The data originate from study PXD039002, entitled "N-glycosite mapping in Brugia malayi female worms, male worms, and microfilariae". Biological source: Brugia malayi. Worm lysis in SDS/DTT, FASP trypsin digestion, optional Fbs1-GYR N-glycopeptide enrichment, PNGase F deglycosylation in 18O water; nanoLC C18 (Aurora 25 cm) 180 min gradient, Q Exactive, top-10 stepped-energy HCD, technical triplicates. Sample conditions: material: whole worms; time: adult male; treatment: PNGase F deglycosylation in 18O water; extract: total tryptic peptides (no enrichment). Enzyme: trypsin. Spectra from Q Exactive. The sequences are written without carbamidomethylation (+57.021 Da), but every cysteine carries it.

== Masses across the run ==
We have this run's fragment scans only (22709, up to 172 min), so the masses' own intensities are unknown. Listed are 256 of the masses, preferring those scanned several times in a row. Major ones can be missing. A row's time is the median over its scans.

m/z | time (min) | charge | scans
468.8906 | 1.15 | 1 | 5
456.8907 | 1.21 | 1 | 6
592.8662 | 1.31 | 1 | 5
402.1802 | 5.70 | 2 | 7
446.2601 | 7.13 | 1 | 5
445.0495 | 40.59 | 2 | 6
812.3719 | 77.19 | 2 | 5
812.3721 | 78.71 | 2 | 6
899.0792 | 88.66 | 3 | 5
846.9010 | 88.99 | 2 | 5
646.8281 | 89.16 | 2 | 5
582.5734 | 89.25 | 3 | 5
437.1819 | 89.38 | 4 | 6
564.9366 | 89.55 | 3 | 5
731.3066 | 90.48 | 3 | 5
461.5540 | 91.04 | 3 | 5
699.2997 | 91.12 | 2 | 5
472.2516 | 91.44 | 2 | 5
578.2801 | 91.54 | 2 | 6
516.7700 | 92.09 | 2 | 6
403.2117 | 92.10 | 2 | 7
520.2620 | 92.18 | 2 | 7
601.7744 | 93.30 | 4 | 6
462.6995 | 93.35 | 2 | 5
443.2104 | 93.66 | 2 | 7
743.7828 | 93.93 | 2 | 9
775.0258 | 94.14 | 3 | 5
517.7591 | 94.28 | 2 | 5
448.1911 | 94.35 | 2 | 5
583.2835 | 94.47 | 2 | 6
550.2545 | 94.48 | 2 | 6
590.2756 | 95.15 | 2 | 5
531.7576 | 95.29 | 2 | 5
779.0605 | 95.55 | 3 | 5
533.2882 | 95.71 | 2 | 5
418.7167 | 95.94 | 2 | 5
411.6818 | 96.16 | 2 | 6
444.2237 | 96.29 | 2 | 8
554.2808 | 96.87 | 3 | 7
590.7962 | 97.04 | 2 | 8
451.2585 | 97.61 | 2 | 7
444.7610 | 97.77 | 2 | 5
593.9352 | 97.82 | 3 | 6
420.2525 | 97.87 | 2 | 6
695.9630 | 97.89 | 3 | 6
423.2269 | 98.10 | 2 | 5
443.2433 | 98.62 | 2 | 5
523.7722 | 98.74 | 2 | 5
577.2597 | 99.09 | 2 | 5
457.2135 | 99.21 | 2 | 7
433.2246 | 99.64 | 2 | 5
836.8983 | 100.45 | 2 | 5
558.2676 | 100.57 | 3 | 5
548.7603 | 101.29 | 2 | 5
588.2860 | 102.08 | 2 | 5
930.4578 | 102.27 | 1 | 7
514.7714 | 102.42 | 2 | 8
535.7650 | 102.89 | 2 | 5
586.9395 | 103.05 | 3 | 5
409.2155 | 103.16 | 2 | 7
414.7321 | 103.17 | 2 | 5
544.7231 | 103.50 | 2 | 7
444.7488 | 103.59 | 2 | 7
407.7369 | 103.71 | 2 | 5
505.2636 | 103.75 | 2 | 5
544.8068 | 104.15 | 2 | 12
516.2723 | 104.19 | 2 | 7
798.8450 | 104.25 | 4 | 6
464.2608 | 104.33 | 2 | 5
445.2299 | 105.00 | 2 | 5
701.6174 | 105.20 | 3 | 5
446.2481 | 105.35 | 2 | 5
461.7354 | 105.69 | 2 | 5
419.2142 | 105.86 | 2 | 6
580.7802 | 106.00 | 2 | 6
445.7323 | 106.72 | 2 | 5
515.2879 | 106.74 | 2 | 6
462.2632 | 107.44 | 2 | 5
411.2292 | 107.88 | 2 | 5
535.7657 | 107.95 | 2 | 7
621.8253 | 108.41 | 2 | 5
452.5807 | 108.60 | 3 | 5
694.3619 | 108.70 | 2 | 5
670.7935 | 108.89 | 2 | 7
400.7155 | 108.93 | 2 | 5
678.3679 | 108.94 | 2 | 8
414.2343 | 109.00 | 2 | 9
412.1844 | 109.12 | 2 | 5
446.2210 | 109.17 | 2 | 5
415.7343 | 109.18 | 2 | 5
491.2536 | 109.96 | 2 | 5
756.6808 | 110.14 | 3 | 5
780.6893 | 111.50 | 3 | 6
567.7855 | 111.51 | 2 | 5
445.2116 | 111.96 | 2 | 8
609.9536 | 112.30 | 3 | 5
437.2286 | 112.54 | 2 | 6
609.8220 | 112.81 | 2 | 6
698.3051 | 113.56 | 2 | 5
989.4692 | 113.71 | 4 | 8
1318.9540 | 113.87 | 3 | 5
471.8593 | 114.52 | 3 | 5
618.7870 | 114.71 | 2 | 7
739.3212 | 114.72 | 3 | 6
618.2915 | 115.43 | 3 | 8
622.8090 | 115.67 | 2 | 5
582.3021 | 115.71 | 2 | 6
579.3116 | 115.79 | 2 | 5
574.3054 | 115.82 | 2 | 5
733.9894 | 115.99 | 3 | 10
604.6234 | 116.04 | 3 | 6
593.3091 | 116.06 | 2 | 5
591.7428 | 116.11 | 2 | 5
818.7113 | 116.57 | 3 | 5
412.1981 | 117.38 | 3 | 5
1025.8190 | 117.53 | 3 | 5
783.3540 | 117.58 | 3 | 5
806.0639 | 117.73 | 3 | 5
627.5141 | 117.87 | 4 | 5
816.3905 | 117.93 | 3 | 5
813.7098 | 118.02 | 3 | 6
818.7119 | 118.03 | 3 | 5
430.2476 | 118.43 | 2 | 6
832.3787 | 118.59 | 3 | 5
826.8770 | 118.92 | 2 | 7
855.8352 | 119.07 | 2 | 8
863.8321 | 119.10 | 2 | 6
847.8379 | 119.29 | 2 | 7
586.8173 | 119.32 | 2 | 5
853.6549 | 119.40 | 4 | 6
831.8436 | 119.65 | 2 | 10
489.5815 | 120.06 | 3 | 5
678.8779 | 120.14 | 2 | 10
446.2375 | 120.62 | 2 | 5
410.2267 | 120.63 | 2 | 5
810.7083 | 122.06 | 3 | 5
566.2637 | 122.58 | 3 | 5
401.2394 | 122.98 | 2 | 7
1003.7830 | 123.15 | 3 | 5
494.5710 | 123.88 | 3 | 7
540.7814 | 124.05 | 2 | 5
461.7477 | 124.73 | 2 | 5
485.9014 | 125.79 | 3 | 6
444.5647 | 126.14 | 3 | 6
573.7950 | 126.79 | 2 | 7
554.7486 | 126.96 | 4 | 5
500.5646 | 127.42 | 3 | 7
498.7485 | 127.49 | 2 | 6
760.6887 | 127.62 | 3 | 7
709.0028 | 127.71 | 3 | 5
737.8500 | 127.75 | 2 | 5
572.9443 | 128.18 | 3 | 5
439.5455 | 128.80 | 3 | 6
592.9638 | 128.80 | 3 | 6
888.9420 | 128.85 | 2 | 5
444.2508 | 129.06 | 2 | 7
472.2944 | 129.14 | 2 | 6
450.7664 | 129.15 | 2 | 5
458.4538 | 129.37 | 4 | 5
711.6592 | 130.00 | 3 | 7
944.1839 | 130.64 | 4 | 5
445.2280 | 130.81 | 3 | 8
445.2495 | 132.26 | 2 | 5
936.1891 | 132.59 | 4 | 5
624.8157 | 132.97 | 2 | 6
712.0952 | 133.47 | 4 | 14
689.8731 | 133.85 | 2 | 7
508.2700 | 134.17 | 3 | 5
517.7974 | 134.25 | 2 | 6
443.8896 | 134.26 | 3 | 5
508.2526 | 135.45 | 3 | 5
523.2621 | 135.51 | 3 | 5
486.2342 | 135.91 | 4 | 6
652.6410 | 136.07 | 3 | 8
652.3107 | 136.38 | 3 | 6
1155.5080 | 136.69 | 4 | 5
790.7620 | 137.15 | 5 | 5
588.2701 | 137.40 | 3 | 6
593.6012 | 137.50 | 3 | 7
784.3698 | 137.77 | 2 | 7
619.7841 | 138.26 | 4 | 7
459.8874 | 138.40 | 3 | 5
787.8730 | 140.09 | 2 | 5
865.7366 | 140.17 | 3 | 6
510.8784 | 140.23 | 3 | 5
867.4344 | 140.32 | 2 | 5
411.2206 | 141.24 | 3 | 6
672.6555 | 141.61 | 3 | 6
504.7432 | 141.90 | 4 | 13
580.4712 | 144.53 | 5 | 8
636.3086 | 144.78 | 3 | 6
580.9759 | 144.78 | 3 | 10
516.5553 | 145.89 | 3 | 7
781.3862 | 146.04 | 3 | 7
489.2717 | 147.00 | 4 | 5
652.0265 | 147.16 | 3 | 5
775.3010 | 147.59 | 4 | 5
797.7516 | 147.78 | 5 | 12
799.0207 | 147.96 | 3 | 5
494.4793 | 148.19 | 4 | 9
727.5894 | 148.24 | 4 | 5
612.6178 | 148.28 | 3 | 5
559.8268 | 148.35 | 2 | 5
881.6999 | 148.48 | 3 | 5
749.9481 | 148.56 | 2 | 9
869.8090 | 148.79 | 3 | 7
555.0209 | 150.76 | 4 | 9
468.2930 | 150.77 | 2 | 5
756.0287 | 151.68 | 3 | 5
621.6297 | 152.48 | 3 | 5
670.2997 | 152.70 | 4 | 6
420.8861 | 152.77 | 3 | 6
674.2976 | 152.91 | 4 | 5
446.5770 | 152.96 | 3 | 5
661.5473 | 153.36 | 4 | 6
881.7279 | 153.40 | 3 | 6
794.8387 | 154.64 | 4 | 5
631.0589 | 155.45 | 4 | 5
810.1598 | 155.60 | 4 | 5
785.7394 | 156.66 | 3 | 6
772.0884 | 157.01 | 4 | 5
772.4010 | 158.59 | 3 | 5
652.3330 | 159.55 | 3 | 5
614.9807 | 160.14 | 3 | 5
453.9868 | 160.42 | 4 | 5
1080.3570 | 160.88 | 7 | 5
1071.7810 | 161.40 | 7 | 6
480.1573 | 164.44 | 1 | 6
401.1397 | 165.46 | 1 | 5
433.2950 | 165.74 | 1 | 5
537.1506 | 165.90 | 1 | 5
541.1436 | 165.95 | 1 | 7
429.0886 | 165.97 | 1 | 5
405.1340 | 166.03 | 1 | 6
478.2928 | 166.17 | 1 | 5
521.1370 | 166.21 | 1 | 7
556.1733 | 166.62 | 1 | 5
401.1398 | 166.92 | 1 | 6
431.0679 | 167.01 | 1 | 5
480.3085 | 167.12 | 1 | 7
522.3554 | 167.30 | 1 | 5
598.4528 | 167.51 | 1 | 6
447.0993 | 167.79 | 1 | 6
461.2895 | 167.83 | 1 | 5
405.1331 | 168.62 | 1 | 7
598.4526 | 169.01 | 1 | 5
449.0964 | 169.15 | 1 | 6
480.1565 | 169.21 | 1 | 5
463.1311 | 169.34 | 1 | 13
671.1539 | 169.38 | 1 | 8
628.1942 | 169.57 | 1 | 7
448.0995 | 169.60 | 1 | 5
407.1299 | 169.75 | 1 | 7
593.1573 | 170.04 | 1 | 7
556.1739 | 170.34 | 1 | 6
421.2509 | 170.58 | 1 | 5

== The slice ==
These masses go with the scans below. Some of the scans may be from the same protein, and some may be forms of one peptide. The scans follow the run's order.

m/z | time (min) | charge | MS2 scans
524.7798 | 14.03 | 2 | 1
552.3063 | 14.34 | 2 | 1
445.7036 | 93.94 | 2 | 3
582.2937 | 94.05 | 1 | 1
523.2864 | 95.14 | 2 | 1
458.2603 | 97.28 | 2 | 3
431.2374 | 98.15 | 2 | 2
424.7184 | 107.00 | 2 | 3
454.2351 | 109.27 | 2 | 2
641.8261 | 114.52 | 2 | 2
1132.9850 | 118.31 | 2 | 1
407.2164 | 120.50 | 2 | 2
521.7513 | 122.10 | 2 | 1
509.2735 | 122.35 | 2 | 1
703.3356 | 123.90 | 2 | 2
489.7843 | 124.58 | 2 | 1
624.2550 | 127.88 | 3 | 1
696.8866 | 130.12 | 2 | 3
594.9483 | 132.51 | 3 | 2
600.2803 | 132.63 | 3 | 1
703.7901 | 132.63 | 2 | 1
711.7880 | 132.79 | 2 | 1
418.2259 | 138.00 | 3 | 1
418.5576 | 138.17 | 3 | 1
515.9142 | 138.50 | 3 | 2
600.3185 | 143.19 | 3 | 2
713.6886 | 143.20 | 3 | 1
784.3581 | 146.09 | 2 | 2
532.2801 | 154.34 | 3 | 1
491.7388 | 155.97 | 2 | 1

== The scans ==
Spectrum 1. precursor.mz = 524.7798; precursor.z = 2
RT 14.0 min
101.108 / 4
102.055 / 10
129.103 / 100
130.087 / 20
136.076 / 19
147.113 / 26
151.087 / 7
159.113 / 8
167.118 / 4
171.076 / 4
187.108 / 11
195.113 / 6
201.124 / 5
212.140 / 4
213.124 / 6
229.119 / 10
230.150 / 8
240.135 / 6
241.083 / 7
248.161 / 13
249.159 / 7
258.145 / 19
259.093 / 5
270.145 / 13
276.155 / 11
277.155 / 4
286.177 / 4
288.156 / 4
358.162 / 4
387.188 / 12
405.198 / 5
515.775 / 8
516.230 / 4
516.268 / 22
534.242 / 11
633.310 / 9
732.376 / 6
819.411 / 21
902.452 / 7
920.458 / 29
Ions assigned: 147.11 (y1 +K); 276.16 (y2 +E); 405.20 (y3 +E); 534.24 (y4 +E); 633.31 (y5 +V); 732.38 (y6 +V); 819.41 (y7 +S); 920.46 (y8 +T); 230.15 (b2 +KT); 902.45 (b8); 129.10 (y1-H2O); 130.09 (y1-NH3); 258.15 (y2-H2O); 387.19 (y3-H2O); 516.23 (y4-H2O); 212.14 (b2-H2O); 213.12 (b2-NH3); 249.16 (b5-H2O++); 101.11 (a1); 515.78 (precursor-H2O++); 516.27 (precursor-NH3++); 159.11 (SV-CO internal); 187.11 (SV internal); 201.12 (VE-CO internal); 229.12 (VE internal); 241.08 (EE-H2O internal); 259.09 (EE internal); 270.15 (TSV-H2O internal); 286.18 (SVV internal); 288.16 (TSV internal); 358.16 (VEE internal); 102.06 (imm. E)
Sequence: KTSVVEEEK
Chance of being right: 99%

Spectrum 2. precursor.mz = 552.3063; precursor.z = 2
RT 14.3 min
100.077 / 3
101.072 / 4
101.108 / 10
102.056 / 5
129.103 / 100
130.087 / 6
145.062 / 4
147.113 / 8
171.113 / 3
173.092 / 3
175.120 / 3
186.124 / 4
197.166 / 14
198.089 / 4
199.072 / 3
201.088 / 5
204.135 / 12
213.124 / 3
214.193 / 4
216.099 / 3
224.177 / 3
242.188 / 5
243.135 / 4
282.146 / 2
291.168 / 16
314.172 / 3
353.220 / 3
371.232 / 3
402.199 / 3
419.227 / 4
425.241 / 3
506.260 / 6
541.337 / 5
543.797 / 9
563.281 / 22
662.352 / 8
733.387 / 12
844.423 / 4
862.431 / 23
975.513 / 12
Ions assigned: 147.11 (y1 +K); 204.14 (y2 +G); 291.17 (y3 +S); 419.23 (y4 +Q); 506.26 (y5 +S); 563.28 (y6 +G); 282.15 (y6++); 662.35 (y7 +V); 733.39 (y8 +A); 862.43 (y9 +E); 975.51 (y10 +I); 242.19 (b2 +KI); 371.23 (b3 +E); 541.34 (b5 +AV); 129.10 (y1-H2O); 130.09 (y1-NH3); 186.12 (y2-H2O); 402.20 (y4-NH3); 844.42 (y9-H2O); 224.18 (b2-H2O); 353.22 (b3-H2O); 425.24 (b4-NH3); 101.11 (a1); 214.19 (a2); 543.80 (precursor-NH3++); 145.06 (GS internal); 171.11 (AV internal); 173.09 (EA-CO internal); 198.09 (SQ-H2O internal); 201.09 (EA internal); 216.10 (SQ internal); 243.14 (IE internal); 314.17 (IEA internal); 101.07 (imm. Q); 102.06 (imm. E)
Sequence: KIEAVGSQSGK
Chance of being right: 99%

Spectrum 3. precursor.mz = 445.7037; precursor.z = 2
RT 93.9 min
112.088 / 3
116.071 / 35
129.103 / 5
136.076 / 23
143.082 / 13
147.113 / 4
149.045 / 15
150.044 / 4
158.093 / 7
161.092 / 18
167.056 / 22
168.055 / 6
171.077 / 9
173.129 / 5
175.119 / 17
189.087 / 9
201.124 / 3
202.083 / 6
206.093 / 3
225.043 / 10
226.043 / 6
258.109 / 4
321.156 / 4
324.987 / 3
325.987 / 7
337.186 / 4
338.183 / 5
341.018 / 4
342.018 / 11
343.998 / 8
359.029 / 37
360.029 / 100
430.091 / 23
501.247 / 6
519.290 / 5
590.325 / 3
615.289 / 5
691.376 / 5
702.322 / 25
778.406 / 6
Ions assigned: 175.12 (y1 +R); 338.18 (y2 +Y); 501.25 (y3 +Y); 615.29 (y4 +N); 702.32 (y5 +S); 189.09 (b2 +ST); 158.09 (y1-NH3); 321.16 (y2-NH3); 171.08 (b2-H2O); 258.11 (b3-H2O); 161.09 (a2); 112.09 (imm. R-NH3); 136.08 (imm. Y)
Sequence: STSNYYR
Chance of being right: 99%

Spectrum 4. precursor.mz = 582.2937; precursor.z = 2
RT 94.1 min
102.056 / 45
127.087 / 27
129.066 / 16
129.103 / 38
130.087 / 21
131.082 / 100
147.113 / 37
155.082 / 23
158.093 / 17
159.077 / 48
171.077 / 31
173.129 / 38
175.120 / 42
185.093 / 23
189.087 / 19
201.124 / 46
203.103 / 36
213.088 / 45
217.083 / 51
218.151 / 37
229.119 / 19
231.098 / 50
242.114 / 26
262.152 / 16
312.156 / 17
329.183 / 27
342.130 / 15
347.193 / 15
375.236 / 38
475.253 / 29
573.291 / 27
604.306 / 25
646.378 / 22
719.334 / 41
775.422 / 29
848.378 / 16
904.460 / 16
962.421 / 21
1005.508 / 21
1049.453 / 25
Ions assigned: 147.11 (y1 +K); 218.15 (y2 +A); 347.19 (y3 +E); 646.38 (y6 +TVV); 775.42 (y7 +E); 904.46 (y8 +E); 1005.51 (y9 +T); 159.08 (b2 +SA); 129.10 (y1-H2O); 130.09 (y1-NH3); 201.12 (y2-NH3); 329.18 (y3-H2O); 242.11 (b3-H2O); 131.08 (a2); 573.29 (precursor-H2O++); 102.06 (imm. E)
Sequence: SATEETVVEAK
Chance of being right: 99%

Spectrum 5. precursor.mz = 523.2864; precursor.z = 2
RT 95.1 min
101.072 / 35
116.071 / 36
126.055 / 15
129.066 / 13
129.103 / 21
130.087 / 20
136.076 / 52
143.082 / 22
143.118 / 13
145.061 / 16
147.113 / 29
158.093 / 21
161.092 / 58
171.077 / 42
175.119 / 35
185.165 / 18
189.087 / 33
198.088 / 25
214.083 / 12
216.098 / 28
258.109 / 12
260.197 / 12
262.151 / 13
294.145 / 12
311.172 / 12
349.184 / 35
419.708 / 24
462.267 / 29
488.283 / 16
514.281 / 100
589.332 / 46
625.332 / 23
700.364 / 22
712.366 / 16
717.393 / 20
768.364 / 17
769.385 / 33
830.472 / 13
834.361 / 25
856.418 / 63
Ions assigned: 147.11 (y1 +K); 260.20 (y2 +I); 488.28 (y4 +NN); 589.33 (y5 +T); 717.39 (y6 +Q); 830.47 (y7 +L); 216.10 (b2 +QS); 129.10 (y1-H2O); 130.09 (y1-NH3); 700.36 (y6-NH3); 198.09 (b2-H2O); 311.17 (b3-H2O); 768.36 (b7-H2O); 101.07 (a1); 514.28 (precursor-H2O++)
Sequence: QSLQTNNIK
Chance of being right: 99%

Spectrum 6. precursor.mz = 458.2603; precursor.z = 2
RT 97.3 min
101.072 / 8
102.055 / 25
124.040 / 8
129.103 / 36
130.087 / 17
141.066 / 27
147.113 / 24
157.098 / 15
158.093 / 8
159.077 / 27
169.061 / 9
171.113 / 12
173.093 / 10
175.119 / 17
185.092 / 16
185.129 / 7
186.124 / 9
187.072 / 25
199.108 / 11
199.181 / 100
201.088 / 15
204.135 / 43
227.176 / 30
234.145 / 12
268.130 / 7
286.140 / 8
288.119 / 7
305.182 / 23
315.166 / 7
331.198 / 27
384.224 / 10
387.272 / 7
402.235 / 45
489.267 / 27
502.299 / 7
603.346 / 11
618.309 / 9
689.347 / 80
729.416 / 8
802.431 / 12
Ions assigned: 147.11 (y1 +K); 204.14 (y2 +G); 305.18 (y3 +T); 402.24 (y4 +P); 489.27 (y5 +S); 618.31 (y6 +E); 689.35 (y7 +A); 802.43 (y8 +I); 227.18 (b2 +II); 129.10 (y1-H2O); 130.09 (y1-NH3); 186.12 (y2-H2O); 384.22 (y4-H2O); 199.18 (a2); 141.07 (TG-H2O internal); 157.10 (SP-CO internal); 159.08 (TG internal); 171.11 (PT-CO internal); 173.09 (AE-CO internal); 185.09 (SP internal); 185.13 (IA internal); 199.11 (PT internal); 201.09 (AE internal); 268.13 (SPT-H2O internal); 286.14 (SPT internal); 288.12 (AES internal); 102.06 (imm. E)
Sequence: IIAESPTGK
Chance of being right: 99%

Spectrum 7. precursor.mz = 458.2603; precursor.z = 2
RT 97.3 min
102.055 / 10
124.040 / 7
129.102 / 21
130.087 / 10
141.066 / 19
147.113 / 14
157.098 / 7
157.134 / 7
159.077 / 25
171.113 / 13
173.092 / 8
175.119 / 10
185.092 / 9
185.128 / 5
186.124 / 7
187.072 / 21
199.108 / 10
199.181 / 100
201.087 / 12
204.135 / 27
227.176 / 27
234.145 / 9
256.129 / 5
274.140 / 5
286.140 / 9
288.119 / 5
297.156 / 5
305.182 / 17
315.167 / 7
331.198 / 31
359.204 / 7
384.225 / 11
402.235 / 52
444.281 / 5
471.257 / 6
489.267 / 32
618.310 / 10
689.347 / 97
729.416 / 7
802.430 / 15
The same precursor as scan 6 and at about the same time. The peaks in common include scan 6's y1, y2, y3, y4, y5, y6, y7 and y8.
Ions assigned: 147.11 (y1 +K); 204.14 (y2 +G); 305.18 (y3 +T); 402.24 (y4 +P); 489.27 (y5 +S); 618.31 (y6 +E); 689.35 (y7 +A); 802.43 (y8 +I); 227.18 (b2 +II); 129.10 (y1-H2O); 130.09 (y1-NH3); 186.12 (y2-H2O); 384.23 (y4-H2O); 471.26 (y5-H2O); 199.18 (a2); 141.07 (TG-H2O internal); 157.10 (SP-CO internal); 157.13 (IA-CO internal); 159.08 (TG internal); 171.11 (PT-CO internal); 173.09 (AE-CO internal); 185.09 (SP internal); 185.13 (IA internal); 199.11 (PT internal); 201.09 (AE internal); 256.13 (PTG internal); 286.14 (SPT internal); 288.12 (AES internal); 102.06 (imm. E)
Sequence: IIAESPTGK
Chance of being right: 99%

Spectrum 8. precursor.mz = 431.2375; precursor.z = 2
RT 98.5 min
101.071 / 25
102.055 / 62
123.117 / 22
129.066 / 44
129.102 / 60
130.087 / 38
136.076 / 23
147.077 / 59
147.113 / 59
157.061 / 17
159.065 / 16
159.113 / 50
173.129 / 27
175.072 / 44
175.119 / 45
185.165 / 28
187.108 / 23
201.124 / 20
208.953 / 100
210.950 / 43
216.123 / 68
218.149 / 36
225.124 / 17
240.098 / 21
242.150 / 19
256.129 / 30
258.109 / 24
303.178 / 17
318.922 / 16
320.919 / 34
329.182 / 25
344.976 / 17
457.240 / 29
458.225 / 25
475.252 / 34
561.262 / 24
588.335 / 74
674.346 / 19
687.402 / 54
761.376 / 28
Ions assigned: 147.11 (y1 +K); 218.15 (y2 +A); 475.25 (y4 +QE); 588.34 (y5 +I); 687.40 (y6 +V); 175.07 (b2 +SS); 129.10 (y1-H2O); 130.09 (y1-NH3); 201.12 (y2-NH3); 329.18 (y3-H2O); 457.24 (y4-H2O); 458.23 (y4-NH3); 157.06 (b2-H2O); 256.13 (b3-H2O); 147.08 (a2); 101.07 (imm. Q); 102.06 (imm. E)
Sequence: SSVIQEAK
Chance of being right: 99%

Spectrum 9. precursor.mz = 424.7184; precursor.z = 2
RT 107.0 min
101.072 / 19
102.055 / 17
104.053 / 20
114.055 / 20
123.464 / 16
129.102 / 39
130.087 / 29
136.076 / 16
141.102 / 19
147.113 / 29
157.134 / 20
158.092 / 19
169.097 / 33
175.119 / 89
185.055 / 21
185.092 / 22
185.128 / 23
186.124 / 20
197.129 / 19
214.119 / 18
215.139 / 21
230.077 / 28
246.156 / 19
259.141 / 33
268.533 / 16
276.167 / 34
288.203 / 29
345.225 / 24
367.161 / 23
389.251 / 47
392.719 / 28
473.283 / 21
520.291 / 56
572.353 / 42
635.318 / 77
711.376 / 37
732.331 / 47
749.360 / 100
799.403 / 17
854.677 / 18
Ions assigned: 175.12 (y1 +R); 276.17 (y2 +T); 389.25 (y3 +I); 520.29 (y4 +M); 635.32 (y5 +D); 749.36 (y6 +N); 214.12 (b2 +VN); 158.09 (y1-NH3); 259.14 (y2-NH3); 732.33 (y6-NH3); 186.12 (a2); 197.13 (IT-H2O internal); 215.14 (IT internal); 230.08 (ND internal); 104.05 (imm. M)
Sequence: VNDMITR
Chance of being right: 99%

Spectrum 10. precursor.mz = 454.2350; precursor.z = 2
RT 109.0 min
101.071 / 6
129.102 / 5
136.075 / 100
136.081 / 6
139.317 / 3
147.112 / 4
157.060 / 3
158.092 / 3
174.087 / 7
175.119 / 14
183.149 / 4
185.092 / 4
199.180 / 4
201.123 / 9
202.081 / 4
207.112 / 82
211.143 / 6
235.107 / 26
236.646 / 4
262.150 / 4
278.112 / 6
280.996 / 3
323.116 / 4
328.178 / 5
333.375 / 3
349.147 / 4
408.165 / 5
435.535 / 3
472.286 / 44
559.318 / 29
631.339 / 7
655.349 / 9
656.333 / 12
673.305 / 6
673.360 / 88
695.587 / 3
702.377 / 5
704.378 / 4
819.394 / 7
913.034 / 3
Ions assigned: 175.12 (y1 +R); 262.15 (y2 +S); 472.29 (y4 +PL); 236.65 (y4++); 559.32 (y5 +S); 673.36 (y6 +N); 235.11 (b2 +AY); 349.15 (b3 +N); 158.09 (y1-NH3); 655.35 (y6-H2O); 656.33 (y6-NH3); 328.18 (y6-H2O++); 819.39 (y7-NH3); 207.11 (a2); 174.09 (NS-CO internal); 183.15 (PL-CO internal); 185.09 (SP internal); 201.12 (LS internal); 202.08 (NS internal); 211.14 (PL internal); 278.11 (YN internal); 136.08 (imm. Y)
Sequence: AYNSPLSR
Chance of being right: 99%

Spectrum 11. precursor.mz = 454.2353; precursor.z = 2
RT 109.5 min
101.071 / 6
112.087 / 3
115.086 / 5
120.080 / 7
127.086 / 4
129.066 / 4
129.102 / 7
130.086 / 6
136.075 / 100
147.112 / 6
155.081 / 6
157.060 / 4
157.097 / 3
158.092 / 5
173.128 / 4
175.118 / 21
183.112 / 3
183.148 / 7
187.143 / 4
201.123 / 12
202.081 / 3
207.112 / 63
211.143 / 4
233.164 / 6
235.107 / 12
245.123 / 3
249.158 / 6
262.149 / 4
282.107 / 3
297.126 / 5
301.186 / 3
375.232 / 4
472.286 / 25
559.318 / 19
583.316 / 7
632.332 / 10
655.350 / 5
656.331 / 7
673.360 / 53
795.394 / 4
Same precursor as scan 10. Recurring here: that scan's b2, y1, y2, y4, y5 and y6.
Ions assigned: 175.12 (y1 +R); 262.15 (y2 +S); 375.23 (y3 +L); 472.29 (y4 +P); 559.32 (y5 +S); 673.36 (y6 +N); 235.11 (b2 +AY); 158.09 (y1-NH3); 245.12 (y2-NH3); 655.35 (y6-H2O); 656.33 (y6-NH3); 207.11 (a2); 173.13 (LS-CO internal); 183.11 (LS-H2O internal); 183.15 (PL-CO internal); 201.12 (LS internal); 202.08 (NS internal); 211.14 (PL internal); 112.09 (imm. R-NH3); 136.08 (imm. Y)
Sequence: AYNSPLSR
Chance of being right: 99%

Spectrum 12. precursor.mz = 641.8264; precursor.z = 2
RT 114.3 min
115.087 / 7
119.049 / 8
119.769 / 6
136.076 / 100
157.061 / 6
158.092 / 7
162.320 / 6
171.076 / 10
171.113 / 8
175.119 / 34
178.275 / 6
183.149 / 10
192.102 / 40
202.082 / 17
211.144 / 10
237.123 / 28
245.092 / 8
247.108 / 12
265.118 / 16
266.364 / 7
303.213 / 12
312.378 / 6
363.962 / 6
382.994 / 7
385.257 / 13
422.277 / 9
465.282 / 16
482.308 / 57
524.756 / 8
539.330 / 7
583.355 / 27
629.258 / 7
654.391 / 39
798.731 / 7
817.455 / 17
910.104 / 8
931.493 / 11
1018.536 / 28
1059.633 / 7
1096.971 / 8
Ions assigned: 175.12 (y1 +R); 385.26 (y3 +PL); 482.31 (y4 +P); 583.36 (y5 +T); 654.39 (y6 +A); 817.46 (y7 +Y); 931.49 (y8 +N); 1018.54 (y9 +S); 265.12 (b2 +YT); 629.26 (b5 +SNY); 158.09 (y1-NH3); 465.28 (y4-NH3); 247.11 (b2-H2O); 237.12 (a2); 183.15 (PL-CO internal); 202.08 (SN internal); 211.14 (PL internal); 136.08 (imm. Y)
Sequence: YTSNYATPPLR
Chance of being right: 99%

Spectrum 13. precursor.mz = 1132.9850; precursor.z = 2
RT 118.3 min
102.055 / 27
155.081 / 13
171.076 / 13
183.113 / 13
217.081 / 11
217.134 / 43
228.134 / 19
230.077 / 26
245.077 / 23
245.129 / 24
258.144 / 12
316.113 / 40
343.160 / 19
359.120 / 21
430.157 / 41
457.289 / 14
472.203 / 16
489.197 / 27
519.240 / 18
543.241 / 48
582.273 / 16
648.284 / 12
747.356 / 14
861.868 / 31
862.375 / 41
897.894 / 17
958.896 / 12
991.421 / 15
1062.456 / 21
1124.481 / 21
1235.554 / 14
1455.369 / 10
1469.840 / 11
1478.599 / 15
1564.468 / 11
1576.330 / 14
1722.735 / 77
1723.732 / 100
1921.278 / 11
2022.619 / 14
Ions assigned: 519.24 (y4); 648.28 (y5 +E); 747.36 (y6 +V); 862.38 (y7 +D); 991.42 (y8 +E); 1062.46 (y9 +A); 1478.60 (y13); 1722.74 (y15 +PF); 861.87 (y15++); 228.13 (b2 +IN); 343.16 (b3 +D); 472.20 (b4 +E); 543.24 (b5 +A); 258.14 (y2-H2O); 1124.48 (precursor-NH3++); 217.08 (DE-CO internal); 217.13 (PF-CO internal); 230.08 (ND internal); 245.08 (DE internal); 245.13 (PF internal); 316.11 (DEA internal); 359.12 (NDE internal); 430.16 (NDEA internal); 489.20 (PFED internal); 102.06 (imm. E); 1723.73 (y15 iso1)
Sequence: INDEAPFEDATAEDVENEEK
Chance of being right: 99%

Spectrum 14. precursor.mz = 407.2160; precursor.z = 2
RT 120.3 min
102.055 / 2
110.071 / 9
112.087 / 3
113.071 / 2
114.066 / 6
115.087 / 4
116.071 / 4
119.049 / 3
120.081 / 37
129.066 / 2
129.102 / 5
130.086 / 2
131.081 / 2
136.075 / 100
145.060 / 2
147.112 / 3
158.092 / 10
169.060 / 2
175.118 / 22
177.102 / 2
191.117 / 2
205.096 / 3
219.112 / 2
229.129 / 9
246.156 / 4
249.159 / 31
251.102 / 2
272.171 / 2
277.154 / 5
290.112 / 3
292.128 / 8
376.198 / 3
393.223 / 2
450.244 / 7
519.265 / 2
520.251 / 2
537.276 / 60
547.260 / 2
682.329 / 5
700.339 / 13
Ions assigned: 175.12 (y1 +R); 246.16 (y2 +A); 393.22 (y3 +F); 450.24 (y4 +G); 537.28 (y5 +S); 700.34 (y6 +Y); 277.15 (b2 +LY); 158.09 (y1-NH3); 229.13 (y2-NH3); 376.20 (y3-NH3); 519.27 (y5-H2O); 520.25 (y5-NH3); 682.33 (y6-H2O); 249.16 (a2); 145.06 (SG internal); 177.10 (GF-CO internal); 191.12 (FA-CO internal); 205.10 (GF internal); 219.11 (FA internal); 251.10 (YS internal); 292.13 (SGF internal); 112.09 (imm. R-NH3); 120.08 (imm. F); 136.08 (imm. Y)
Sequence: LYSGFAR
Chance of being right: 99%

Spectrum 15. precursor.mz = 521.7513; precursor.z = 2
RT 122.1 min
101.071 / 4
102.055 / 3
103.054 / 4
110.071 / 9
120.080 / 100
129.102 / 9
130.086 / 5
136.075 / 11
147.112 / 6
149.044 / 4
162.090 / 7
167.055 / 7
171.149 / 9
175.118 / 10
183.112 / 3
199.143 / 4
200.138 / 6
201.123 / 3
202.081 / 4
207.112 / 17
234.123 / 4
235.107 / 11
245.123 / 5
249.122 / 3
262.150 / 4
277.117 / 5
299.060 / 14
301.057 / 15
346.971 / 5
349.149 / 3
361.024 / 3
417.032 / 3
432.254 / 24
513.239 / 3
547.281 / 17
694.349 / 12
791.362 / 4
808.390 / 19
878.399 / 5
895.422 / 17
Ions assigned: 175.12 (y1 +R); 262.15 (y2 +S); 432.25 (y4 +GL); 547.28 (y5 +D); 694.35 (y6 +F); 808.39 (y7 +N); 895.42 (y8 +S); 235.11 (b2 +FS); 349.15 (b3 +N); 245.12 (y2-NH3); 791.36 (y7-NH3); 878.40 (y8-NH3); 207.11 (a2); 513.24 (precursor-NH3++); 183.11 (LS-H2O internal); 201.12 (LS internal); 202.08 (SN internal); 120.08 (imm. F)
Sequence: FSNFDGLSR
Chance of being right: 99%

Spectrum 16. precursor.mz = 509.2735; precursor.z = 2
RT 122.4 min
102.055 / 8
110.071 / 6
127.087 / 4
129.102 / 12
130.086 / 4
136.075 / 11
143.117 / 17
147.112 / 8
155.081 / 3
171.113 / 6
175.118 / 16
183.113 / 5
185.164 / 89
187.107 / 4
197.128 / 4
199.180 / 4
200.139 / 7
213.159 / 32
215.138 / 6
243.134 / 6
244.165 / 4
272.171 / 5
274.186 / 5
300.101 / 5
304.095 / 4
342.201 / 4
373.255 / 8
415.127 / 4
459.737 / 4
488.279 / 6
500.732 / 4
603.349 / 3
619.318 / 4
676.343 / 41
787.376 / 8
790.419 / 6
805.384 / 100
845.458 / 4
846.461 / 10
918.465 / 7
Ions assigned: 175.12 (y1 +R); 274.19 (y2 +V); 373.26 (y3 +V); 488.28 (y4 +D); 619.32 (y5 +M); 676.34 (y6 +G); 805.38 (y7 +E); 918.47 (y8 +I); 459.74 (y8++); 213.16 (b2 +VI); 342.20 (b3 +E); 787.38 (y7-H2O); 185.16 (a2); 215.14 (IE-CO internal); 243.13 (IE internal); 304.10 (GMD internal); 102.06 (imm. E)
Sequence: VIEGMDVVR
Chance of being right: 65%
Other candidates: VLEGMDVVR 30%

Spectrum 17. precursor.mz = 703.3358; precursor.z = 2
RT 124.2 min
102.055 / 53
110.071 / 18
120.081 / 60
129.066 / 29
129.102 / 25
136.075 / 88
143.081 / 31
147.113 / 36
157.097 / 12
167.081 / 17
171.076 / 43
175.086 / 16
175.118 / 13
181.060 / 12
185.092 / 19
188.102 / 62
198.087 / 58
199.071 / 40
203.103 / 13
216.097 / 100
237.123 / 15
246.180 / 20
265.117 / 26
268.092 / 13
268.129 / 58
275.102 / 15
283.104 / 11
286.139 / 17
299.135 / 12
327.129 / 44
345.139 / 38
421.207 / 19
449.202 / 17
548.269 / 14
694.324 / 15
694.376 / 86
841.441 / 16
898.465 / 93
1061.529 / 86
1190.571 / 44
Ions assigned: 147.11 (y1 +K); 246.18 (y2 +V); 694.38 (y6); 841.44 (y7 +F); 898.47 (y8 +G); 1061.53 (y9 +Y); 1190.57 (y10 +E); 216.10 (b2 +NT); 345.14 (b3 +E); 129.10 (y1-H2O); 198.09 (b2-H2O); 199.07 (b2-NH3); 327.13 (b3-H2O); 188.10 (a2); 694.32 (precursor-H2O++); 157.10 (PS-CO internal); 167.08 (PS-H2O internal); 185.09 (PS internal); 237.12 (TY-CO internal); 265.12 (TY internal); 268.13 (PST-H2O internal); 286.14 (PST internal); 449.20 (PSTY internal); 548.27 (PSTYV internal); 102.06 (imm. E); 120.08 (imm. F); 136.08 (imm. Y)
Sequence: NTEYGFPSTYVK
Chance of being right: 99%

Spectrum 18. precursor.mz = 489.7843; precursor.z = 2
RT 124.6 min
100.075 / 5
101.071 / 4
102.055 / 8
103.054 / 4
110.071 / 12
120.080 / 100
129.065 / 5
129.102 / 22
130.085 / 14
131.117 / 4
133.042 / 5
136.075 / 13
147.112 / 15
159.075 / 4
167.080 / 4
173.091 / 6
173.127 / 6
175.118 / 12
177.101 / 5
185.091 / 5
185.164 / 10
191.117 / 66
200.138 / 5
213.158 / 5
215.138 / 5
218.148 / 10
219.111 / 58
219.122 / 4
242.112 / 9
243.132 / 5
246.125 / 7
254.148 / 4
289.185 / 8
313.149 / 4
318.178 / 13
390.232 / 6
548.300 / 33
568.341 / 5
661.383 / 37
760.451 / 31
Ions assigned: 147.11 (y1 +K); 218.15 (y2 +A); 289.19 (y3 +A); 390.23 (y4 +T); 548.30 (y6 +GT); 661.38 (y7 +L); 760.45 (y8 +V); 219.11 (b2 +AF); 318.18 (b3 +V); 129.10 (y1-H2O); 130.09 (y1-NH3); 200.14 (y2-H2O); 191.12 (a2); 159.08 (GT internal); 173.09 (TA internal); 185.16 (VL-CO internal); 213.16 (VL internal); 120.08 (imm. F)
Sequence: AFVLGTTAAK
Chance of being right: 99%

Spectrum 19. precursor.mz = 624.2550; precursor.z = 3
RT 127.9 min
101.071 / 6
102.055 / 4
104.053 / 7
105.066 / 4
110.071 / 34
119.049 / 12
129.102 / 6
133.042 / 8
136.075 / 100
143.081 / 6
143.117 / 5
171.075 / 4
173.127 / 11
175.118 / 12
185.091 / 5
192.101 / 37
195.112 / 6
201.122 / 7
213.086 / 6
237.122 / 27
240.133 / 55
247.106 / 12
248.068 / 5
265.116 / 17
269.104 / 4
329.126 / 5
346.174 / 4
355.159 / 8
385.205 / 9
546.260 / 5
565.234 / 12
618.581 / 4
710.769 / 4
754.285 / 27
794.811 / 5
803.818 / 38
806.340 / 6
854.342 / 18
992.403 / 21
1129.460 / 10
Ions assigned: 175.12 (y1 +R); 546.26 (y4 +QNE); 806.34 (y6 +ME); 992.40 (y8 +GE); 1129.46 (y9 +H); 565.23 (y9++); 710.77 (y11++ +CM); 754.29 (y12++ +S); 803.82 (y13++ +V); 854.34 (y14++ +T); 265.12 (b2 +YT); 794.81 (y13-H2O++); 247.11 (b2-H2O); 346.17 (b3-H2O); 237.12 (a2); 618.58 (precursor-NH3+++); 173.13 (TV-CO internal); 201.12 (TV internal); 248.07 (SC internal); 269.10 (MH internal); 101.07 (imm. Q); 102.06 (imm. E); 104.05 (imm. M); 110.07 (imm. H); 133.04 (imm. C(cam)); 136.08 (imm. Y)
Sequence: YTVSCMHGEMEQNER
Chance of being right: 99%

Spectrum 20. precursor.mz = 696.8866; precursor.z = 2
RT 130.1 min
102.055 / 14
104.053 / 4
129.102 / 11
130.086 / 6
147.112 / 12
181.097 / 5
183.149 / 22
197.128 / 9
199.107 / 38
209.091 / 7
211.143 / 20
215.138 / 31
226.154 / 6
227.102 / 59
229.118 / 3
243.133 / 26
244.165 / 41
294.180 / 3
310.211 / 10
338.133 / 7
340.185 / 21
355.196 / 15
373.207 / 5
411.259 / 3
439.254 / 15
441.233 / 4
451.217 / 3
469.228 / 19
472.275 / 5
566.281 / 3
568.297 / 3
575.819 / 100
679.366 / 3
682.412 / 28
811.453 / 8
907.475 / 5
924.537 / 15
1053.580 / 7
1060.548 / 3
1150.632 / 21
Ions assigned: 147.11 (y1 +K); 244.17 (y2 +P); 373.21 (y3 +E); 472.28 (y4 +V); 682.41 (y6 +PI); 811.45 (y7 +E); 924.54 (y8 +L); 1053.58 (y9 +E); 1150.63 (y10 +P); 575.82 (y10++); 243.13 (b2 +IE); 340.19 (b3 +P); 469.23 (b4 +E); 129.10 (y1-H2O); 130.09 (y1-NH3); 226.15 (y2-H2O); 355.20 (y3-H2O); 451.22 (b4-H2O); 215.14 (a2); 441.23 (a4); 183.15 (PI-CO internal); 199.11 (EP-CO internal); 209.09 (EP-H2O internal); 211.14 (PI internal); 227.10 (EP internal); 229.12 (VE internal); 310.21 (PIV internal); 439.25 (EPIV internal); 566.28 (PELEP internal); 679.37 (PELEPI internal); 102.06 (imm. E)
Sequence: IEPELEPIVEPK
Chance of being right: 99%

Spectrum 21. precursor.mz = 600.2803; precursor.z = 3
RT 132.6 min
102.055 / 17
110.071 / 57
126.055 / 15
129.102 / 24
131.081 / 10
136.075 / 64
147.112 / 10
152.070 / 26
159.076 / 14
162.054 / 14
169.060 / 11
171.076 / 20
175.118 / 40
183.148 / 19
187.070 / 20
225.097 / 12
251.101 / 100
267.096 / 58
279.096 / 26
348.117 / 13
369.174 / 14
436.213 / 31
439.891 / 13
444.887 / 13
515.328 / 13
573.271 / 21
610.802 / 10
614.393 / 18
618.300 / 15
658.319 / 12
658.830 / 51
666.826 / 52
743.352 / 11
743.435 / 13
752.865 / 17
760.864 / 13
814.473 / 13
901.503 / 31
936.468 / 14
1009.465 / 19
Ions assigned: 175.12 (y1 +R); 436.21 (y4 +SSS); 573.27 (y5 +H); 1009.47 (y9); 618.30 (y11++ +P[Oxidation]L); 666.83 (y12++ +P); 760.86 (y14++ +ST); 279.10 (b2 +DY); 658.32 (y12-NH3++); 348.12 (b3-H2O); 251.10 (a2); 225.10 (HS internal); 110.07 (imm. H); 136.08 (imm. Y)
Sequence: DYSTPP[Oxidation]LSSVYHSSSR
Chance of being right: 35%
Other candidates: other 65%

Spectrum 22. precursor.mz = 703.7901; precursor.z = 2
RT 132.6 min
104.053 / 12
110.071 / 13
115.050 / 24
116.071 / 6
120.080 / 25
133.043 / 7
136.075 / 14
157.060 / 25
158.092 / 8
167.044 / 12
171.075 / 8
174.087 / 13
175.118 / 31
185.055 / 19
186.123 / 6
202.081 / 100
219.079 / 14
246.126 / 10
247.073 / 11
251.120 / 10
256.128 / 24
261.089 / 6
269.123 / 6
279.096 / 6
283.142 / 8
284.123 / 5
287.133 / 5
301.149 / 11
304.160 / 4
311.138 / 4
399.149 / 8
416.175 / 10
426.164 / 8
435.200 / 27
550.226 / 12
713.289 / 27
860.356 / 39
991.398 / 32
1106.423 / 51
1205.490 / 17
Ions assigned: 175.12 (y1 +R); 304.16 (y2 +E); 435.20 (y3 +M); 550.23 (y4 +D); 713.29 (y5 +Y); 860.36 (y6 +F); 991.40 (y7 +M); 1106.42 (y8 +D); 1205.49 (y9 +V); 202.08 (b2 +SN); 301.15 (b3 +V); 416.18 (b4 +D); 158.09 (y1-NH3); 287.13 (y2-NH3); 185.06 (b2-NH3); 283.14 (b3-H2O); 284.12 (b3-NH3); 399.15 (b4-NH3); 174.09 (a2); 219.08 (DM-CO internal); 247.07 (DM internal); 261.09 (ME internal); 279.10 (YD internal); 311.14 (FY internal); 426.16 (FYD internal); 104.05 (imm. M); 120.08 (imm. F); 136.08 (imm. Y)
Sequence: SNVDMFYDMER
Chance of being right: 99%

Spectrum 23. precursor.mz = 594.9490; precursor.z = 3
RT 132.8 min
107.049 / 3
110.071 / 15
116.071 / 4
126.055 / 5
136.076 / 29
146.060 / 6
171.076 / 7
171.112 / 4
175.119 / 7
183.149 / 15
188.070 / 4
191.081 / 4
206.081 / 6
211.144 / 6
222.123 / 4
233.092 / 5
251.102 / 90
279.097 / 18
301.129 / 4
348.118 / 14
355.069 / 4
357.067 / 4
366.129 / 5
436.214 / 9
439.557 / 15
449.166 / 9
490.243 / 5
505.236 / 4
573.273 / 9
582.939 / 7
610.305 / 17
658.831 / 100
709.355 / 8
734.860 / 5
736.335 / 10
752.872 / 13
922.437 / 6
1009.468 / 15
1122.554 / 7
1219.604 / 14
Ions assigned: 175.12 (y1 +R); 436.21 (y4 +SSS); 573.27 (y5 +H); 736.34 (y6 +Y); 922.44 (y8 +SV); 1009.47 (y9 +S); 505.24 (y9++); 1122.55 (y10 +L); 1219.60 (y11 +P); 610.31 (y11++); 658.83 (y12++ +P); 709.36 (y13++ +T); 752.87 (y14++ +S); 279.10 (b2 +DY); 366.13 (b3 +S); 348.12 (b3-H2O); 449.17 (b4-H2O); 251.10 (a2); 183.15 (PL-CO internal); 211.14 (PL internal); 301.13 (YH internal); 110.07 (imm. H); 136.08 (imm. Y)
Sequence: DYSTPPLSSVYHSSSR
Chance of being right: 99%

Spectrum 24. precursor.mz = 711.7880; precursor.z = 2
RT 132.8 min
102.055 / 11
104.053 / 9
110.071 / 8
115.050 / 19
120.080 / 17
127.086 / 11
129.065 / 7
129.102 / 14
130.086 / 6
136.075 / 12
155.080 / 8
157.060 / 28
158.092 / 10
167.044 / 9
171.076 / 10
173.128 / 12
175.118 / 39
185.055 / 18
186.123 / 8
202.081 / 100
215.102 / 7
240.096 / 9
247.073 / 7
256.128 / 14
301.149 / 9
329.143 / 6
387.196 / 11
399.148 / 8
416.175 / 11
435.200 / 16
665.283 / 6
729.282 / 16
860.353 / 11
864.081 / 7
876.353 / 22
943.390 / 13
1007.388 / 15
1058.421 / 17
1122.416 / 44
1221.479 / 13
Relative to scan 22, this peptide measures about 16.00 Da heavier. The peaks in common include scan 22's b2, b3, b4 and y1. Moved by the same mass: that scan's y5 to 729.28, y6 to 876.35, y7 to 1007.39, y8 to 1122.42, y9 to 1221.48.
Ions assigned: 175.12 (y1 +R); 729.28 (y5); 876.35 (y6 +F); 1007.39 (y7 +M); 1122.42 (y8 +D); 1221.48 (y9 +V); 202.08 (b2 +SN); 301.15 (b3 +V); 416.18 (b4 +D); 158.09 (y1-NH3); 387.20 (y3-CH4SO); 665.28 (y5-CH4SO); 943.39 (y7-CH4SO); 1058.42 (y8-CH4SO); 185.06 (b2-NH3); 399.15 (b4-NH3); 215.10 (VD internal); 247.07 (DM internal); 329.14 (NVD internal); 102.06 (imm. E); 104.05 (imm. M); 120.08 (imm. F); 136.08 (imm. Y)
Sequence: SNVDMFYDM[Oxidation]ER
Chance of being right: 85%
Other candidates: SNVDM[Oxidation]FYDMER 15%

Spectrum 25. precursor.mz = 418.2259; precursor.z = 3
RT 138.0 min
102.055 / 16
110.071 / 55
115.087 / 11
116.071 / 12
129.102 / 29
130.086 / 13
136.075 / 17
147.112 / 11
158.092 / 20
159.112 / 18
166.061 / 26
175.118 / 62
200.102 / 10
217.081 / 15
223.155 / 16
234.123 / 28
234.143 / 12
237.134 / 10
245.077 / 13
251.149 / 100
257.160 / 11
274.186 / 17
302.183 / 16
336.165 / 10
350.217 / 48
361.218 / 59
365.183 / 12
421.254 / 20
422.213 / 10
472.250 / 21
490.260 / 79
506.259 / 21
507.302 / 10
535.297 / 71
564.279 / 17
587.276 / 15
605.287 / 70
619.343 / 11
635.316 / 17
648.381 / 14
Ions assigned: 175.12 (y1 +R); 274.19 (y2 +V); 361.22 (y3 +S); 490.26 (y4 +E); 605.29 (y5 +D); 251.15 (b2 +LH); 350.22 (b3 +V); 421.25 (b4 +A); 535.30 (b5 +N); 648.38 (b6 +I); 158.09 (y1-NH3); 257.16 (y2-NH3); 472.25 (y4-H2O); 587.28 (y5-H2O); 223.16 (a2); 507.30 (a5); 217.08 (ES internal); 237.13 (HV internal); 245.08 (DE internal); 422.21 (HVAN internal); 102.06 (imm. E); 110.07 (imm. H)
Sequence: LHVANIDESVR
Chance of being right: 99%
Probably co-isolated: KVDYLAAQMSK, charge 3, m/z 418.56; its peaks: 147.11 (y1); 234.14 (y2); 365.18 (y3); 506.26 (b4); 564.28 (y5); 619.34 (b5); 635.32 (y6)

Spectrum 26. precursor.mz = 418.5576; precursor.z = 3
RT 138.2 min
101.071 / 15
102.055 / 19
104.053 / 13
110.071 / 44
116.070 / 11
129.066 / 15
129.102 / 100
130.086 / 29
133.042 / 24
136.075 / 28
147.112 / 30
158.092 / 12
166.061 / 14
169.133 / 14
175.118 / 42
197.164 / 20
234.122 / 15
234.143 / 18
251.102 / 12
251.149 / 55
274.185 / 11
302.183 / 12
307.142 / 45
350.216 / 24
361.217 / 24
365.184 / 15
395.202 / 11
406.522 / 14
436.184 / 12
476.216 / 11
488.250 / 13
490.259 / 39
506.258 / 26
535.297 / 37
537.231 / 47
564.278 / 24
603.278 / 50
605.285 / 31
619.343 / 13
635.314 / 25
Ions assigned: 147.11 (y1 +K); 234.14 (y2 +S); 365.18 (y3 +M); 564.28 (y5 +AQ); 635.31 (y6 +A); 506.26 (b4); 619.34 (b5 +L); 129.10 (y1-H2O); 130.09 (y1-NH3); 476.22 (y4-NH3); 488.25 (b4-H2O); 101.07 (imm. Q); 104.05 (imm. M); 136.08 (imm. Y)
Sequence: KVDYLAAQMSK
Chance of being right: 99%
Probably co-isolated: LHVANIDESVR, charge 3, m/z 418.23; its peaks: 175.12 (y1); 251.15 (b2); 274.19 (y2); 350.22 (b3); 361.22 (y3); 490.26 (y4); 535.30 (b5); 605.29 (y5)

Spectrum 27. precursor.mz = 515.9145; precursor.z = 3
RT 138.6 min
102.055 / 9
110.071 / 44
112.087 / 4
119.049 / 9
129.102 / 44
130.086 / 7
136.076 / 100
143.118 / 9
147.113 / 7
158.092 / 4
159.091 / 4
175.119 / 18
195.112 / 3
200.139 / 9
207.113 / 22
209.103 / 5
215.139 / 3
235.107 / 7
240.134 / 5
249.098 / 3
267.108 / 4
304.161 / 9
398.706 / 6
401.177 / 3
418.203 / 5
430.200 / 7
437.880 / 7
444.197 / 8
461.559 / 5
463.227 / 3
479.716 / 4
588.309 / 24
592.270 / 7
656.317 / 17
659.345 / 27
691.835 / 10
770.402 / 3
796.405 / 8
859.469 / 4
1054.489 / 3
Ions assigned: 175.12 (y1 +R); 304.16 (y2 +E); 418.20 (y3 +N); 588.31 (y5 +AV); 659.35 (y6 +A); 796.41 (y7 +H); 398.71 (y7++); 463.23 (y8++ +E); 1054.49 (y9 +E); 592.27 (y10++ +E); 656.32 (y11++ +K); 437.88 (y11+++); 691.84 (y12++ +A); 461.56 (y12+++); 235.11 (b2 +YA); 444.20 (b7++); 479.72 (b8++ +A); 158.09 (y1-NH3); 401.18 (y3-NH3); 207.11 (a2); 200.14 (AK internal); 209.10 (HA internal); 249.10 (EH-H2O internal); 267.11 (EH internal); 102.06 (imm. E); 110.07 (imm. H); 112.09 (imm. R-NH3); 136.08 (imm. Y)
Sequence: YAKEEEHAAVNER
Chance of being right: 99%

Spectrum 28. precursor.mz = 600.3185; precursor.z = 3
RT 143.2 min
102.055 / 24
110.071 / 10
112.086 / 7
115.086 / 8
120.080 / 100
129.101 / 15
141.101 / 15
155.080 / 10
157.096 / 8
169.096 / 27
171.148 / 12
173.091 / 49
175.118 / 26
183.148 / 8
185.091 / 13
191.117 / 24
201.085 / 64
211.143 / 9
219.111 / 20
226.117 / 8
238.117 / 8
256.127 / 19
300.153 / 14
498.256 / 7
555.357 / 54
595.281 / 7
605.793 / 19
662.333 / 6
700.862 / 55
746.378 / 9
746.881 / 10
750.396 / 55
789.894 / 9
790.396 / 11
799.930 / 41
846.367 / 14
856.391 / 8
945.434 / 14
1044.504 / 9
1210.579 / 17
Ions assigned: 175.12 (y1 +R); 555.36 (y5); 700.86 (y12++); 750.40 (y13++ +V); 799.93 (y14++ +V); 201.09 (b2 +AE); 300.15 (b3 +V); 173.09 (a2); 183.15 (PI-CO internal); 211.14 (PI internal); 226.12 (PQ internal); 102.06 (imm. E); 112.09 (imm. R-NH3); 120.08 (imm. F)
Sequence: AEVVSDRPQFDPIVAR
Chance of being right: 90%

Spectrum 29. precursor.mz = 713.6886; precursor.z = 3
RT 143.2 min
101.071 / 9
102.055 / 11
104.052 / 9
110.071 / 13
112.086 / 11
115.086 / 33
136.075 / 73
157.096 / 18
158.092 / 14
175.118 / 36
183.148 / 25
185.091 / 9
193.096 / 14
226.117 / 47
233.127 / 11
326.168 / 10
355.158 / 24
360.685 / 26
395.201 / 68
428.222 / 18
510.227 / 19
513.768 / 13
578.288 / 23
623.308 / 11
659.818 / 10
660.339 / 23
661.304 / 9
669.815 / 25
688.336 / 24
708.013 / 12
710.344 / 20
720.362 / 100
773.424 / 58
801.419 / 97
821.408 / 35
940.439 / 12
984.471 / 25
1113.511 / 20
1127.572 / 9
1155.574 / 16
Ions assigned: 175.12 (y1 +R); 395.20 (y3 +GY); 510.23 (y4 +N[Deamidated]); 623.31 (y5 +I); 720.36 (y6 +P); 360.69 (y6++); 821.41 (y7 +T); 984.47 (y8 +Y); 1113.51 (y9 +E); 669.82 (y11++ +PQ); 185.09 (b2 +SP); 428.22 (b4 +SR); 688.34 (b6 +PY); 801.42 (b7 +L); 513.77 (b9++ +PQ); 1155.57 (b10 +E); 578.29 (b10++); 659.82 (b11++ +Y); 710.34 (b12++ +T); 158.09 (y1-NH3); 661.30 (y11-NH3++); 157.10 (a2); 660.34 (a6); 773.42 (a7); 1127.57 (a10); 708.01 (precursor-NH3+++); 226.12 (PQ internal); 326.17 (PIN[Deamidated] internal); 355.16 (PQE internal); 101.07 (imm. Q); 102.06 (imm. E); 112.09 (imm. R-NH3); 136.08 (imm. Y)
Sequence: SPSRPYLPQEYTPIN[Deamidated]GYR
Chance of being right: 99%

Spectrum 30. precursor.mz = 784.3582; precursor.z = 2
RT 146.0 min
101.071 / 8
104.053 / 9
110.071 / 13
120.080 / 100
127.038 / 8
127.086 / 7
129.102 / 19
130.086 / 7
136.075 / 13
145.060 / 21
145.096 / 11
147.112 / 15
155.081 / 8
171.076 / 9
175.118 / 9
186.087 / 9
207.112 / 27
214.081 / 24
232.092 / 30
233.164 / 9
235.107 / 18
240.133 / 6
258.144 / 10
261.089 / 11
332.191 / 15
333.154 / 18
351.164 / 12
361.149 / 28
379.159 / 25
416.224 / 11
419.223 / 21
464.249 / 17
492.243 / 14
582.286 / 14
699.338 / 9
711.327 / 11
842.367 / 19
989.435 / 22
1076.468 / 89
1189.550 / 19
Ions assigned: 147.11 (y1 +K); 332.19 (y3 +GQ); 419.22 (y4 +S); 582.29 (y5 +Y); 711.33 (y6 +E); 842.37 (y7 +M); 989.44 (y8 +F); 1076.47 (y9 +S); 1189.55 (y10 +I); 145.06 (b2 +SG); 232.09 (b3 +S); 379.16 (b4 +F); 492.24 (b5 +I); 129.10 (y1-H2O); 130.09 (y1-NH3); 258.14 (y2-NH3); 214.08 (b3-H2O); 361.15 (b4-H2O); 351.16 (a4); 464.25 (a5); 186.09 (GQ internal); 207.11 (SF-CO internal); 235.11 (SF internal); 261.09 (ME internal); 101.07 (imm. Q); 104.05 (imm. M); 120.08 (imm. F); 136.08 (imm. Y)
Sequence: SGSFISFMEYSGQK
Chance of being right: 99%

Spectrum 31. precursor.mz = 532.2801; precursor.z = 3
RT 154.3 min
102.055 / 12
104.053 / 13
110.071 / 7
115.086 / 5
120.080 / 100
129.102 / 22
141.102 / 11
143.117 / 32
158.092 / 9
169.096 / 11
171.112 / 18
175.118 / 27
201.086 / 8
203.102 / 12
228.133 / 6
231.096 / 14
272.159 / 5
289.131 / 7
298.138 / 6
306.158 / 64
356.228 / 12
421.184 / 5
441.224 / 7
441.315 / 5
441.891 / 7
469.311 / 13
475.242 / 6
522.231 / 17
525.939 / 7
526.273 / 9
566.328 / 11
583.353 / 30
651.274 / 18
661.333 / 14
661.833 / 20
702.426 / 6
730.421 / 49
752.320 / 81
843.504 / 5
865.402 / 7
Ions assigned: 175.12 (y1 +R); 306.16 (y2 +M); 421.18 (y3 +D); 522.23 (y4 +T); 651.27 (y5 +E); 752.32 (y6 +T); 865.40 (y7 +I); 356.23 (b4); 469.31 (b5 +I); 583.35 (b6 +N); 730.42 (b7 +F); 843.50 (b8 +I); 158.09 (y1-NH3); 289.13 (y2-NH3); 169.10 (b2-NH3); 566.33 (b6-NH3); 441.32 (a5); 702.43 (a7); 526.27 (precursor-H2O+++); 143.12 (VA-CO internal); 171.11 (VA internal); 203.10 (TE-CO internal); 228.13 (IN internal); 231.10 (TE internal); 102.06 (imm. E); 104.05 (imm. M); 120.08 (imm. F)
Sequence: KGVAINFITETDMR
Chance of being right: 99%

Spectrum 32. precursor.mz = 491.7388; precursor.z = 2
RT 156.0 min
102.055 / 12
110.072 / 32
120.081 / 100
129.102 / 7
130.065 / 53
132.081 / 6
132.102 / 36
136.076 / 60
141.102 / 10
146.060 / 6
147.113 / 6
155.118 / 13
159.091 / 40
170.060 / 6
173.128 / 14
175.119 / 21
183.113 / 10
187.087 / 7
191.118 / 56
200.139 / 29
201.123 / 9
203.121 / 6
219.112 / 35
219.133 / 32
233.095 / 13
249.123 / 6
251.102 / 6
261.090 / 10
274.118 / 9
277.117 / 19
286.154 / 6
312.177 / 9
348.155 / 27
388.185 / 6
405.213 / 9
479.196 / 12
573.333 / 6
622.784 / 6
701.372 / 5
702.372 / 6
Ions assigned: 132.10 (y1 +L); 219.13 (y2 +S); 405.21 (y3 +W); 219.11 (b2 +AF); 348.16 (b3 +E); 479.20 (b4 +M); 201.12 (y2-H2O); 191.12 (a2); 233.10 (EM-CO internal); 249.12 (FE-CO internal); 261.09 (EM internal); 274.12 (WS internal); 277.12 (FE internal); 286.15 (VW internal); 102.06 (imm. E); 120.08 (imm. F); 159.09 (imm. W)
Sequence: AFEMVWSL
Chance of being right: 99%

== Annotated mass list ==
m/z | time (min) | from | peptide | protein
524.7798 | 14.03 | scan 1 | KTSVVEEEK | Bm5950, isoform a (A0A0J9XPZ5)
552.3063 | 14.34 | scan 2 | KIEAVGSQSGK | Peptidyl-prolyl cis-trans isomerase (A0A0K0K0J4)
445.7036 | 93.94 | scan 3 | STSNYYR | Bm5950, isoform a (A0A0J9XPZ5)
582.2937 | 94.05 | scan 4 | SATEETVVEAK | Bm5950, isoform a (A0A0J9XPZ5)
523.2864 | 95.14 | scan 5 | QSLQTNNIK | bma-inf-1
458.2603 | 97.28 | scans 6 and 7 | IIAESPTGK | Bm5950, isoform a (A0A0J9XPZ5)
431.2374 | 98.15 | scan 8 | SSVIQEAK | Bm5950, isoform a (A0A0J9XPZ5)
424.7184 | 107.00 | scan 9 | VNDMITR | bma-inf-1
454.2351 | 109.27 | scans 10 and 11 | AYNSPLSR | Bm5950, isoform a (A0A0J9XPZ5)
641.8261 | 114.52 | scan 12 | YTSNYATPPLR | Bm5950, isoform a (A0A0J9XPZ5)
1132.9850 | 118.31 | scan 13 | INDEAPFEDATAEDVENEEK | Bm5950, isoform a (A0A0J9XPZ5)
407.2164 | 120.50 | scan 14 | LYSGFAR | Bm5950, isoform a (A0A0J9XPZ5)
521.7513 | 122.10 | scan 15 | FSNFDGLSR | Bm5950, isoform a (A0A0J9XPZ5)
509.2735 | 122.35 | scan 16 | VIEGMDVVR (I or L uncertain) | Peptidyl-prolyl cis-trans isomerase (A0A0K0K0J4)
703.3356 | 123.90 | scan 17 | NTEYGFPSTYVK | Bm5950, isoform a (A0A0J9XPZ5)
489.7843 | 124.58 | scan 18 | AFVLGTTAAK | bma-sdhd-1
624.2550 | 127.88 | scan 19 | YTVSCMHGEMEQNER | bma-inf-1
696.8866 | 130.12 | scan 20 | IEPELEPIVEPK | Bm5950, isoform a (A0A0J9XPZ5)
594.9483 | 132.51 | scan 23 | DYSTPPLSSVYHSSSR | Bm5950, isoform a (A0A0J9XPZ5)
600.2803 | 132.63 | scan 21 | DYSTPP[Oxidation]LSSVYHSSSR (only a guess) | Bm5950, isoform a (A0A0J9XPZ5), if the peptide is right
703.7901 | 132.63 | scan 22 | SNVDMFYDMER | Bm5950, isoform a (A0A0J9XPZ5)
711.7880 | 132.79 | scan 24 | SNVDMFYDM[Oxidation]ER (site uncertain) | Bm5950, isoform a (A0A0J9XPZ5)
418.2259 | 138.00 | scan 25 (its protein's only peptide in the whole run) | LHVANIDESVR | Bm8919 (A0A0K0JXH0) (rests on one peptide)
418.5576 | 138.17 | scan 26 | KVDYLAAQMSK | bma-inf-1
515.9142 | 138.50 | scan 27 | YAKEEEHAAVNER | Bm5950, isoform a (A0A0J9XPZ5)
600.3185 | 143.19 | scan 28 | AEVVSDRPQFDPIVAR | bma-sdhd-1
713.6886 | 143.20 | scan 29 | SPSRPYLPQEYTPIN[Deamidated]GYR | Bm5950, isoform a (A0A0J9XPZ5)
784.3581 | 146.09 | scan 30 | SGSFISFMEYSGQK | Bm5950, isoform a (A0A0J9XPZ5)
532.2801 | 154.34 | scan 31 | KGVAINFITETDMR | bma-inf-1
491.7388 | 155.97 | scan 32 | AFEMVWSL | bma-sdhd-1

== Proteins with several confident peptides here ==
- Scans 1, 3, 4, 6, 7, 8, 10, 11, 12, 13, 14, 15, 17, 20, 22, 23, 24, 27, 29 and 30: 17 peptides of Bm5950, isoform a (Bm5950, A0A0J9XPZ5). These scans cover residues 508-515, 532-540, 614-636, 640-668, 676-688, 830-847, 850-879, 890-898, 903-913, 927-938, 941-966 and 1006-1012 of its 1018 residues. Scan 21 may belong here too.
- Scans 2 and 16: 2 peptides of Peptidyl-prolyl cis-trans isomerase (Bm9806, A0A0K0K0J4). These scans cover residues 139-158 of its 171 residues.
- Scans 5, 9, 19, 26 and 31: 5 peptides of Eukaryotic initiation factor 4A (bma-inf-1, A0A0H5S3A6). These scans cover residues 171-186, 293-303, 306-320 and 378-391 of its 415 residues.
- Scans 18, 28 and 32: 3 peptides of Succinate dehydrogenase [ubiquinone] cytochrome b small subunit (bma-sdhd-1, A0A0I9N5R9). These scans cover residues 44-59, 123-132 and 163-170 of its 170 residues.